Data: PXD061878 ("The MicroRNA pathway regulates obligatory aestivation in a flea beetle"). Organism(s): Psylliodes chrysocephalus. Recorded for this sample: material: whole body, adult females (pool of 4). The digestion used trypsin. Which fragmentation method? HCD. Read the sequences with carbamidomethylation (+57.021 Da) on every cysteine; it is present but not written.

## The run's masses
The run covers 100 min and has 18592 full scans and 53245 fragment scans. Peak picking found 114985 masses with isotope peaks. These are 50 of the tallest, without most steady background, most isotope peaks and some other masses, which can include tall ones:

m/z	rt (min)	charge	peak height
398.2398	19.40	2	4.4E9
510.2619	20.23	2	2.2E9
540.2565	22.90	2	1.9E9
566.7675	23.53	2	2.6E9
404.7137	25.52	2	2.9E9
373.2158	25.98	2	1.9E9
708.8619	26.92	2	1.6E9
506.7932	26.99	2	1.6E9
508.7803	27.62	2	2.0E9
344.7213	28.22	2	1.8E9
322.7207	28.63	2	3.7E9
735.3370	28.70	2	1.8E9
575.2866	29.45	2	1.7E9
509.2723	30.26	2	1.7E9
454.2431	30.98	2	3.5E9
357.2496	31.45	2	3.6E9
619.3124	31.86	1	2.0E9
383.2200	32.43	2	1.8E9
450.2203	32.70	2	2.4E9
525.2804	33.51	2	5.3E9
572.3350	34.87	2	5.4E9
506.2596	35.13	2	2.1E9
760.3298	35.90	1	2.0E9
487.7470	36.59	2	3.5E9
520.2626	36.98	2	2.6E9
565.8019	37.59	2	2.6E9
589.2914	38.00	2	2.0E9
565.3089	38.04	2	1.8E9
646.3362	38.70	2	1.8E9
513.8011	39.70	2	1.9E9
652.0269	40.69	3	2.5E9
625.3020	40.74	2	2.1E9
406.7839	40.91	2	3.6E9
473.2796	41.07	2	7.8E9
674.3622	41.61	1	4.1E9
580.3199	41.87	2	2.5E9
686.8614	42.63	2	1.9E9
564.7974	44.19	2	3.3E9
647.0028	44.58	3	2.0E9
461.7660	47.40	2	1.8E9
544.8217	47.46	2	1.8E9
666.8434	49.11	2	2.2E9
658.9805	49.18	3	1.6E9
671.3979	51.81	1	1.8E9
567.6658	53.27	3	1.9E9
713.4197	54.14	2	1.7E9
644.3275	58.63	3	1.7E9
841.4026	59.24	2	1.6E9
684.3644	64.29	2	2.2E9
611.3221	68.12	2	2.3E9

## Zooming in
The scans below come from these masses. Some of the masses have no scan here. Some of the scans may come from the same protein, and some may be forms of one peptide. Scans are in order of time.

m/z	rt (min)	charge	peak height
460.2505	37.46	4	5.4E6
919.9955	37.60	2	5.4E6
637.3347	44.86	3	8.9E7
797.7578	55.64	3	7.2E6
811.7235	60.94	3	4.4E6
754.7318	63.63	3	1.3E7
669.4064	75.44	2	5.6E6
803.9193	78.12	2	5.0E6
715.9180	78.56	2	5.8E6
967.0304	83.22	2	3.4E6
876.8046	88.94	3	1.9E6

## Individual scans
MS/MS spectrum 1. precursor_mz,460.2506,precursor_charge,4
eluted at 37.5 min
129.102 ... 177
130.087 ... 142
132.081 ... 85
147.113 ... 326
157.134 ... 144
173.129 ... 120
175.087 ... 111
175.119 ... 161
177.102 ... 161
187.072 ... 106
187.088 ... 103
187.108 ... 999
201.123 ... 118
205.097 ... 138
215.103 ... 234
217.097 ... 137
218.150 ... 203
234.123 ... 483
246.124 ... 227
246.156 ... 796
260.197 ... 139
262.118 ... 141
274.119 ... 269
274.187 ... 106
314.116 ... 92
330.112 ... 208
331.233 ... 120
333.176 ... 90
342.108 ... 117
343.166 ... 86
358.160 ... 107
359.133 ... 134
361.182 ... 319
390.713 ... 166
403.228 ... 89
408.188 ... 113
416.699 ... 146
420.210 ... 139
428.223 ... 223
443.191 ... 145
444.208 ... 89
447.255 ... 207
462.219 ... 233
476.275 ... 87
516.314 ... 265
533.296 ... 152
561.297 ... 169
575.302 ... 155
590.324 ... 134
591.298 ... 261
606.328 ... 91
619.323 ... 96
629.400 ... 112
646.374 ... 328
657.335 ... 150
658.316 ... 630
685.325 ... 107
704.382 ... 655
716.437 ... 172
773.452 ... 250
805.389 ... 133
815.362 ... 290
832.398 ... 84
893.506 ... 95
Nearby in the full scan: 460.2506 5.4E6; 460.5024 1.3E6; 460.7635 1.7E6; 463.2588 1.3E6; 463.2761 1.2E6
Candidate sequences:
1. KLMHQAALLGEAIEDAK | very high, 99%
Interpreted peaks:
129.102,y_1-H2O
130.087,y_1-NH3
147.113,y_1
201.123,y_2-NH3
218.150,y_2
333.176,y_3
390.713,b_7 2+
444.208,y_4-H2O
447.255,b_8 2+
462.219,y_4
575.302,y_5
832.398,y_8
893.506,b_8
Probably co-isolated: FGSLIEVR (2+), giving y_1 175.119, b_2 205.097, y_2 274.187, y_3 403.228, y_4 516.314, y_5 629.400, y_7 773.452

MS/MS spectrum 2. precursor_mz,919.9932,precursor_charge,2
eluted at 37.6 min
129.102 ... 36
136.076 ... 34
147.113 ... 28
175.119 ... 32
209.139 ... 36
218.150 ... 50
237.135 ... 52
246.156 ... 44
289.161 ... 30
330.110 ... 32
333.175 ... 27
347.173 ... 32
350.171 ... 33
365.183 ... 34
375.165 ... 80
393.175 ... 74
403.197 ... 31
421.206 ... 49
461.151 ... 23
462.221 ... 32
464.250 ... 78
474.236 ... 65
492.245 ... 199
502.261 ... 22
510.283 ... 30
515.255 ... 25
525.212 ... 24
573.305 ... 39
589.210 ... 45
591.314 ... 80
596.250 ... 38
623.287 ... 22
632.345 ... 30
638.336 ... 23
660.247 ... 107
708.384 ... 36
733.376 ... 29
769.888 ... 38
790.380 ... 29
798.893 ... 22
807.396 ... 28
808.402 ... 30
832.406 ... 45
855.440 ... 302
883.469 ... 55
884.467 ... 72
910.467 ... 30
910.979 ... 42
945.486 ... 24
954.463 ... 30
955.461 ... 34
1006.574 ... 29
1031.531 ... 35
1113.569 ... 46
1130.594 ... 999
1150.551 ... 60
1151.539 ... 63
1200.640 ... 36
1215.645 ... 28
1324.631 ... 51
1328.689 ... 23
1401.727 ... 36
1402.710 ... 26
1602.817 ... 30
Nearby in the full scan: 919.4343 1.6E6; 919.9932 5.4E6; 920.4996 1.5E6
Candidate sequences:
1. KLMHQAALLGEAIEDAK selected as M+1 | very high, 99%
Interpreted peaks:
129.102,y_1-H2O
147.113,y_1
218.150,y_2
333.175,y_3
462.221,y_4
464.250,y_9-H2O 2+
510.283,b_4
632.345,b_12 2+
638.336,b_5
733.376,y_14 2+
790.380,y_15-NH3 2+
798.893,y_15 2+
832.406,y_8
855.440,y_16 2+
910.979,precursor-NH3 2+
945.486,y_9
1006.574,b_9
1200.640,y_12
1328.689,y_13
1602.817,b_15-H2O

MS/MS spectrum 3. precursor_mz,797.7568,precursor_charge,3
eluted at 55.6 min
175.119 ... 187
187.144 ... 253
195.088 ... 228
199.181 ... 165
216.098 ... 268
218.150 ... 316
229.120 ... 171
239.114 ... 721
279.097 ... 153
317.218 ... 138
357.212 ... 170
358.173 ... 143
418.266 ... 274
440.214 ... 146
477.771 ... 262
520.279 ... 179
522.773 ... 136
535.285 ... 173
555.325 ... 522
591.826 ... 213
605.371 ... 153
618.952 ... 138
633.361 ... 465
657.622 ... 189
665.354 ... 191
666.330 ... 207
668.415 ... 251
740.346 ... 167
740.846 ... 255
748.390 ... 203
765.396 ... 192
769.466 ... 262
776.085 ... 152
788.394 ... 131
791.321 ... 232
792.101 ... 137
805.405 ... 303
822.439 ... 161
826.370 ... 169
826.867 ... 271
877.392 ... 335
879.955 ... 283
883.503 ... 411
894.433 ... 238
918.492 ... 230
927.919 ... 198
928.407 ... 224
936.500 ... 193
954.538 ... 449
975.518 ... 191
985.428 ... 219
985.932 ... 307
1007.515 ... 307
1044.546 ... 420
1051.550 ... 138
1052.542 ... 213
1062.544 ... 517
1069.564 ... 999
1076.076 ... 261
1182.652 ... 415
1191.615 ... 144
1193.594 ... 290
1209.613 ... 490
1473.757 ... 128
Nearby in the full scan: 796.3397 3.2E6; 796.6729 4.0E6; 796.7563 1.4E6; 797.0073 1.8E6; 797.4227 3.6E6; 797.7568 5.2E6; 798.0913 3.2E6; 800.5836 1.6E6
Candidate sequences:
1. KVEYIN(deam)GLGSFLDANTIHTVAK | very high, 99%
Interpreted peaks:
216.098,NT internal
218.150,y_2
229.120,VE internal
239.114,HT internal
317.218,y_3
357.212,b_3
418.266,y_4
477.771,y_9 2+
520.279,b_4
522.773,b_10-H2O 2+
535.285,y_10 2+
555.325,y_5
591.826,y_11 2+
633.361,b_5
665.354,y_12 2+
668.415,y_6
748.390,b_6
769.466,y_7
788.394,b_7-NH3
805.405,b_7
822.439,y_16 2+
879.955,y_17 2+
883.503,y_8
918.492,b_8
936.500,y_18 2+
954.538,y_9
975.518,b_9
1044.546,b_10-H2O
1051.550,y_10-H2O
1052.542,y_10-NH3
1062.544,b_10
1069.564,y_10
1182.652,y_11
1191.615,b_11-H2O
1209.613,b_11
1473.757,y_14

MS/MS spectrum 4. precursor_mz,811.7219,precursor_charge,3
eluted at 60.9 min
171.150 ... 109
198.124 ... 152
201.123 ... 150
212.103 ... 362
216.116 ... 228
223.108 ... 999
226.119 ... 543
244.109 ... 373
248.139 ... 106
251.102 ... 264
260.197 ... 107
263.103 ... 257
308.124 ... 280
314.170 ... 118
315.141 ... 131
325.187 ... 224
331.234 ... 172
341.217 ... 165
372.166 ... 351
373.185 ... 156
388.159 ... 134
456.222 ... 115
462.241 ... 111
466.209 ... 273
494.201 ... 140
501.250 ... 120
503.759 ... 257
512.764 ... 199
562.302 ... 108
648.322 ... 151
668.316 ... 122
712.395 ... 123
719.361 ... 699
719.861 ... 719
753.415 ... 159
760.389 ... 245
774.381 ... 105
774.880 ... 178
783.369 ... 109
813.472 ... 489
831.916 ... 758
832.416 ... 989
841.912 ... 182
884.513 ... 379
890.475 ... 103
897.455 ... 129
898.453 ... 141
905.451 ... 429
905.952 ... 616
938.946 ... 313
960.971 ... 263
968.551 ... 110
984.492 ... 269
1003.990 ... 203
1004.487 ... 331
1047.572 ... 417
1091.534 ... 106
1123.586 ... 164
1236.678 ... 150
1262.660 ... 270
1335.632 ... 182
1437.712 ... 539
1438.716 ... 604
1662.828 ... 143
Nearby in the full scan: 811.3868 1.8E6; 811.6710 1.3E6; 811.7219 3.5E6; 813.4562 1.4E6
Candidate sequences:
1. SYGWQFPQPENISHNWEALK selected as M+2 | very high, 98%
Interpreted peaks:
223.108,a_2
251.102,b_2
260.197,y_2
308.124,b_3
314.170,EAL internal
331.234,y_3
372.166,GWQ internal
373.185,QFP internal
466.209,a_4
494.201,b_4
719.361,y_12 2+
719.861,y_12 2+ iso1
774.381,y_13-H2O 2+
774.880,y_13-NH3 2+
831.916,y_14 2+
832.416,y_14 2+ iso1
897.455,y_7
898.453,y_7 iso1
905.451,y_15 2+
905.952,y_15 2+ iso1
960.971,y_16-NH3 2+
984.492,y_8
1437.712,y_12
1438.716,y_12 iso1
1662.828,y_14

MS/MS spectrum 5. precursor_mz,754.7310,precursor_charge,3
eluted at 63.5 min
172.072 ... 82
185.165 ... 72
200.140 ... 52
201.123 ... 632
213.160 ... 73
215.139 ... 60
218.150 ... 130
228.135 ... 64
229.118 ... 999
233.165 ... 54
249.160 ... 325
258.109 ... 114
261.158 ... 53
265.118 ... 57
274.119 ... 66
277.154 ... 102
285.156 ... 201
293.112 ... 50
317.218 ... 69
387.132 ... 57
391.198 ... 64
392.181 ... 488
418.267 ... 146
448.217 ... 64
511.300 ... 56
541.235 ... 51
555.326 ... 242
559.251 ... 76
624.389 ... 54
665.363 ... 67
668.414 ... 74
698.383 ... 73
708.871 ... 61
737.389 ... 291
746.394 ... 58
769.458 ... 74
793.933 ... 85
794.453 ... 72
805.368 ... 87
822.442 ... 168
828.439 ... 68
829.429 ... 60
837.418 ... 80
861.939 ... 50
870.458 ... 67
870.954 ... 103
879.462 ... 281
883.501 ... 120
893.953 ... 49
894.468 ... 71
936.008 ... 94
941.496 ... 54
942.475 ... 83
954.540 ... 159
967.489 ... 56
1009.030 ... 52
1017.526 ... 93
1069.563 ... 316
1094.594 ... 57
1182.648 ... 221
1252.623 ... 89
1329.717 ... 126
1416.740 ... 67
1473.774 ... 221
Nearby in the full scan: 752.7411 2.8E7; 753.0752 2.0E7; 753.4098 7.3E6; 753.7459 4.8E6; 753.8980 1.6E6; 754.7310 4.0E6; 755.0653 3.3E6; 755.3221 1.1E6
Against scan 3, the neutral mass is about 129.08 Da lighter. Shared peaks include scan 3's y_7, y_8, y_9, y_10, y_11, y_12 2+, y_14 and y_16 2+.
Candidate sequences:
1. VEYINGLGSFLDANTIHTVAK | very high, 99%
Interpreted peaks:
172.072,NG internal
200.140,y_2-H2O
201.123,a_2
215.139,TI internal
218.150,y_2
228.135,IN internal
229.118,b_2
233.165,FL-CO internal
249.160,YI-CO internal
261.158,FL internal
265.118,EY-CO internal
277.154,YI internal
285.156,ING internal
293.112,EY internal
317.218,y_3
391.198,YIN internal
392.181,b_3
418.267,y_4
448.217,YING internal
555.326,y_5
665.363,y_12 2+
668.414,y_6
708.871,y_13 2+
737.389,y_14 2+
769.458,y_7
793.933,y_15 2+
822.442,y_16 2+
870.458,y_17-H2O 2+
870.954,y_17-NH3 2+
879.462,y_17 2+
883.501,y_8
936.008,y_18 2+
954.540,y_9
1009.030,y_19-NH3 2+
1069.563,y_10
1182.648,y_11
1329.717,y_12
1416.740,y_13
1473.774,y_14

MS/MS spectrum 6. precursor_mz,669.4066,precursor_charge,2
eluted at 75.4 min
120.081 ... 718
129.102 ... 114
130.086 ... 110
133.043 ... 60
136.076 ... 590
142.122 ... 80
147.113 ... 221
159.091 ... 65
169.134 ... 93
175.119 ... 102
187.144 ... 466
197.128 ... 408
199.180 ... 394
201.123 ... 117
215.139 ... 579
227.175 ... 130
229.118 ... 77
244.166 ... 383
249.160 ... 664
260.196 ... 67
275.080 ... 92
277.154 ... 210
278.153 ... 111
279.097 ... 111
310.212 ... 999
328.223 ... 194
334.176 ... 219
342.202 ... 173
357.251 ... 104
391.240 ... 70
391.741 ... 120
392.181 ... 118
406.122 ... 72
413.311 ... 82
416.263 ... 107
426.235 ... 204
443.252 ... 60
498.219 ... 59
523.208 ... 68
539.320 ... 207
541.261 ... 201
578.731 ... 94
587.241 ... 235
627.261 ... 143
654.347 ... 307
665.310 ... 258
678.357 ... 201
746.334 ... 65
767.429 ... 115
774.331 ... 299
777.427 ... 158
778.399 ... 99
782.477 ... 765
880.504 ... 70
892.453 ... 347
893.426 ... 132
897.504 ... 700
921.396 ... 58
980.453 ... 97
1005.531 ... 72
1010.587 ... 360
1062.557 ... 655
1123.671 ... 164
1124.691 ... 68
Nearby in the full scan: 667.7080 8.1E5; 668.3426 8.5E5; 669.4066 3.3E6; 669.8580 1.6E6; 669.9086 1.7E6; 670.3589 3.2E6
Candidate sequences:
1. LTLIDPTNLLPK | very high, 99%
Interpreted peaks:
129.102,y_1-H2O
130.086,y_1-NH3
147.113,y_1
187.144,a_2
197.128,b_2-H2O
215.139,b_2
244.166,y_2
310.212,b_3-H2O
328.223,b_3
342.202,LID internal
357.251,y_3
391.741,y_7 2+
426.235,PTNL internal
443.252,TLID internal
539.320,PTNLL internal
782.477,y_7
897.504,y_8
1010.587,y_9
1123.671,y_10
Probably co-isolated: YLGLDVFDQLR (2+), giving y_1 175.119, b_2 277.154, b_3 334.176, y_3 416.263, y_5 678.357, y_6 777.427, y_7 892.453, y_8 1005.531, y_9 1062.557

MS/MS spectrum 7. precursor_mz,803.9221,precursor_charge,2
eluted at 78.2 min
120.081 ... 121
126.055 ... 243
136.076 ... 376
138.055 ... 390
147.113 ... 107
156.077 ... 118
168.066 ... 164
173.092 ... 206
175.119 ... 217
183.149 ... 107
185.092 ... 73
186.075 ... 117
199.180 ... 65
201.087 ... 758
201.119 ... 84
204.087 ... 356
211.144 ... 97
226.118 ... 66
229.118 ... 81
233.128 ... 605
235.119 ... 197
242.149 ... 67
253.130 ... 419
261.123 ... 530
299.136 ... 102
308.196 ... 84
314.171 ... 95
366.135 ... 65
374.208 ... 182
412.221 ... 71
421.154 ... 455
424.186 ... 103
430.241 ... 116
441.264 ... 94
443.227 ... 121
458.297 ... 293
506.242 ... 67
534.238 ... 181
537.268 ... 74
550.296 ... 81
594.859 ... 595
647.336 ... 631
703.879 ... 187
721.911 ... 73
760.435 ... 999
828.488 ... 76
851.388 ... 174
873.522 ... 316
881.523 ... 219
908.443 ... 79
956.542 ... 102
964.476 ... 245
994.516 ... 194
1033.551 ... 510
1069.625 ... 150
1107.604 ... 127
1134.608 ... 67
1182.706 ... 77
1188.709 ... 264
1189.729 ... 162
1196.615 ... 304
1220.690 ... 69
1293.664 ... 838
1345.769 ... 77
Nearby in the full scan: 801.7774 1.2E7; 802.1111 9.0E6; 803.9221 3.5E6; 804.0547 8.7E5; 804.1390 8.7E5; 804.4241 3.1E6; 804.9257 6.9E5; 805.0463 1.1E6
Candidate sequences:
1. AELPYCLPLFLDR | very high, 99%
Interpreted peaks:
120.081,F immonium
136.076,Y immonium
173.092,a_2
175.119,y_1
201.087,b_2
314.171,b_3
374.208,LPY internal
421.154,PYC internal
534.238,LPYC internal
550.296,y_4
647.336,y_10 2+
703.879,y_11 2+
760.435,y_6
873.522,y_7
1033.551,y_8
1196.615,y_9
1293.664,y_10

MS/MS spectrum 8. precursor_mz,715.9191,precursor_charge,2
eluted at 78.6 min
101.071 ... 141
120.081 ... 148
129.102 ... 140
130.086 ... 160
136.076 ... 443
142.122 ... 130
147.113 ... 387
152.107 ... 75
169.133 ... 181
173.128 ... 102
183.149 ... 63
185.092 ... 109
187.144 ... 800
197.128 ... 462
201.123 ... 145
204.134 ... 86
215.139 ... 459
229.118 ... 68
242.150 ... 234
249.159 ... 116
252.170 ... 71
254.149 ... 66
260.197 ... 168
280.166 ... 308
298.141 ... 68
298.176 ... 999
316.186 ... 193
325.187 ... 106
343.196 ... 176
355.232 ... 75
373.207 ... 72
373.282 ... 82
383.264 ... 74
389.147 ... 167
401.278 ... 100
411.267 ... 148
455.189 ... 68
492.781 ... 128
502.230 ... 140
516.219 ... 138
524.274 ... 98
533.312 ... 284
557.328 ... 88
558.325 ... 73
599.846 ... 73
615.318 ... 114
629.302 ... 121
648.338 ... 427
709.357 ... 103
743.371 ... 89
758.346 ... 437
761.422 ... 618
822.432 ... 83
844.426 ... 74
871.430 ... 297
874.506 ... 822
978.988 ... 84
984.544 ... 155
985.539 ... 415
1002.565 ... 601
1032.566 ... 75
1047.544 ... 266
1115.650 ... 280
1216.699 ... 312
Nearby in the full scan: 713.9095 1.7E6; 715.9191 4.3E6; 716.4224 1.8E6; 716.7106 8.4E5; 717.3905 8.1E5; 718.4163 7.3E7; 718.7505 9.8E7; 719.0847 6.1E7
Candidate sequences:
1. LTTLQLIDCLIK | very high, 99%
Interpreted peaks:
101.071,Q immonium
129.102,y_1-H2O
130.086,y_1-NH3
147.113,y_1
187.144,a_2
197.128,b_2-H2O
201.123,ID-CO internal
215.139,b_2
229.118,ID internal
242.150,LQ internal
260.197,y_2
298.176,b_3-H2O
316.186,b_3
325.187,TLQ-H2O internal
343.196,TLQ internal
355.232,LQL internal
373.282,y_3
389.147,IDC internal
492.781,y_8-H2O 2+
502.230,LIDC internal
533.312,y_4
557.328,b_5
558.325,y_9 2+
599.846,y_10-H2O 2+
648.338,y_5
761.422,y_6
874.506,y_7
985.539,y_8-NH3
1002.565,y_8
1115.650,y_9
1216.699,y_10

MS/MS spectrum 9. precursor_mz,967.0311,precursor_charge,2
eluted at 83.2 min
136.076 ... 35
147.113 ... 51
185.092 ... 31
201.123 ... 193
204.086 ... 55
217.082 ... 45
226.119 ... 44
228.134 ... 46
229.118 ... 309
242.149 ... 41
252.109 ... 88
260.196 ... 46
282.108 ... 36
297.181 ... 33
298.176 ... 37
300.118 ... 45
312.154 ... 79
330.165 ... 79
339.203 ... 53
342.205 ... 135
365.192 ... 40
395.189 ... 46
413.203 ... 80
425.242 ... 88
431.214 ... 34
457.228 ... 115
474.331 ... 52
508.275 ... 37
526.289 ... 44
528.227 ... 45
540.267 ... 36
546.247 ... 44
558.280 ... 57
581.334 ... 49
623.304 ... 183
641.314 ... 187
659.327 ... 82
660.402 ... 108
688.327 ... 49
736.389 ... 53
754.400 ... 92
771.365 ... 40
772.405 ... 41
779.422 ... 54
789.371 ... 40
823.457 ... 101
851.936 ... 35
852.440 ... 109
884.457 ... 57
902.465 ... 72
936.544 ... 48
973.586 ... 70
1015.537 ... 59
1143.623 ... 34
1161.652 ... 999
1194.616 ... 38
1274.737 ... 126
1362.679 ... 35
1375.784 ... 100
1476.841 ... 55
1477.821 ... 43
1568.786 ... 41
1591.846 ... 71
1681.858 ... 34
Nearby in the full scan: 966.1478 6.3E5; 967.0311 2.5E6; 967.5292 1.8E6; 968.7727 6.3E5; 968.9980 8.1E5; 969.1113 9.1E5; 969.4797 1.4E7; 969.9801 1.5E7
Candidate sequences:
1. DLLDTTLPQLYGETIIK | very high, 99%
Interpreted peaks:
136.076,Y immonium
147.113,y_1
201.123,a_2
217.082,DT internal
226.119,PQ internal
229.118,b_2
242.149,QL internal
260.196,y_2
312.154,LDT-H2O internal
330.165,LDT internal
339.203,LPQ internal
342.205,b_3
431.214,LDTT internal
457.228,b_4
474.331,y_4
540.267,b_5-H2O
558.280,b_5
581.334,y_10 2+
641.314,b_6-H2O
659.327,b_6
660.402,y_6
688.327,PQLYGE internal
754.400,b_7-H2O
772.405,b_7
823.457,y_7
936.544,y_8
1143.623,y_10-H2O
1161.652,y_10
1274.737,y_11
1375.784,y_12
1476.841,y_13
1591.846,y_14

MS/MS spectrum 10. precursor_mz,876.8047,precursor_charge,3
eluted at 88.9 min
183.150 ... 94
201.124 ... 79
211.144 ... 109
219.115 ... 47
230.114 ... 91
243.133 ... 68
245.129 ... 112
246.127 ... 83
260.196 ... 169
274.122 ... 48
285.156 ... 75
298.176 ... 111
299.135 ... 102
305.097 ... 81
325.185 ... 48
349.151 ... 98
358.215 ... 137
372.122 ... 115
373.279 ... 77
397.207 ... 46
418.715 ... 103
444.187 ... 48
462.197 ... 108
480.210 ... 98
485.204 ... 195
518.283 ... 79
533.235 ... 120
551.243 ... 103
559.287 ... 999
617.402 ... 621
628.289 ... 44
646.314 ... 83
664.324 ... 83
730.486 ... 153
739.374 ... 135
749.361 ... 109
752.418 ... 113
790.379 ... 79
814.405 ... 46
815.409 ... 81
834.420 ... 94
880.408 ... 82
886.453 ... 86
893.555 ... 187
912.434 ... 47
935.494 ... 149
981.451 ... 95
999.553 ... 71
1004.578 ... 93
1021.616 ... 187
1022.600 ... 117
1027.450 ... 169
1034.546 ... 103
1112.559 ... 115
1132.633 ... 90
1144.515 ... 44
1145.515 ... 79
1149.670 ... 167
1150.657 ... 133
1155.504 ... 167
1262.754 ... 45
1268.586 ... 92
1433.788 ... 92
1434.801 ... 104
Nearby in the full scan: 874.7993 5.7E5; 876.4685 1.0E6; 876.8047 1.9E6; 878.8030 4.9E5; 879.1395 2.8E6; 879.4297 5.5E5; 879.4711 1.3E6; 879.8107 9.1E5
Candidate sequences:
1. SAASYALGSICIGNLQQYLPFILK selected as M+1 | high, 90%
2. SAASYALGSICIGN(deam)LQQYLPFILK | very low, 10%
The extra dalton could be deamidation or an isotope peak.
Interpreted peaks, taking the likeliest candidate:
230.114,b_3
260.196,y_2
285.156,IGN internal
299.135,b_4-H2O
358.215,LPF internal
373.279,y_3
462.197,b_5-H2O
480.210,b_5
533.235,b_6-H2O
551.243,b_6
617.402,y_5
646.314,b_7-H2O
664.324,b_7
730.486,y_6
790.379,b_9-H2O
893.555,y_7
1004.578,y_8-NH3
1021.616,y_8
1132.633,y_9-NH3
1149.670,y_9
1262.754,y_10
1433.788,y_12
1434.801,y_12 iso1

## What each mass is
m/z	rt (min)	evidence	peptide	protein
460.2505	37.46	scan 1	KLMHQAALLGEAIEDAK	thioredoxin-disulfide reductase (NADPH) (A0A9P0GGZ1)
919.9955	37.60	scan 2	KLMHQAALLGEAIEDAK selected as M+1	thioredoxin-disulfide reductase (NADPH) (A0A9P0GGZ1)
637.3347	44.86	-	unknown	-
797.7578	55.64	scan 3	KVEYIN(deam)GLGSFLDANTIHTVAK	thioredoxin-disulfide reductase (NADPH) (A0A9P0GGZ1)
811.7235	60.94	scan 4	SYGWQFPQPENISHNWEALK selected as M+2	thioredoxin-disulfide reductase (NADPH) (A0A9P0GGZ1)
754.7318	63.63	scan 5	VEYINGLGSFLDANTIHTVAK	thioredoxin-disulfide reductase (NADPH) (A0A9P0GGZ1)
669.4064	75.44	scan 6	LTLIDPTNLLPK	Uncharacterized protein (A0A9P0G9U7)
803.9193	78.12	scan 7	AELPYCLPLFLDR	Uncharacterized protein (A0A9P0G9U7)
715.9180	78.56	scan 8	LTTLQLIDCLIK	Uncharacterized protein (A0A9P0G9U7)
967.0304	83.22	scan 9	DLLDTTLPQLYGETIIK	Uncharacterized protein (A0A9P0G9U7)
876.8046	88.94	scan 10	SAASYALGSICIGNLQQYLPFILK selected as M+1	Uncharacterized protein (A0A9P0G9U7)

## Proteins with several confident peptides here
- Scans 1, 2, 3, 4 and 5: 4 peptides of thioredoxin-disulfide reductase (NADPH) (PSYICH_LOCUS8574, A0A9P0GGZ1). These scans cover residues 113-149 and 171-192 of its 540 residues.
- Scans 6, 7, 8, 9 and 10: 5 peptides of Uncharacterized protein (PSYICH_LOCUS4608, A0A9P0G9U7). These scans cover residues 2429-2441, 2490-2501, 2698-2721, 2787-2798 and 2872-2888 of its 3032 residues.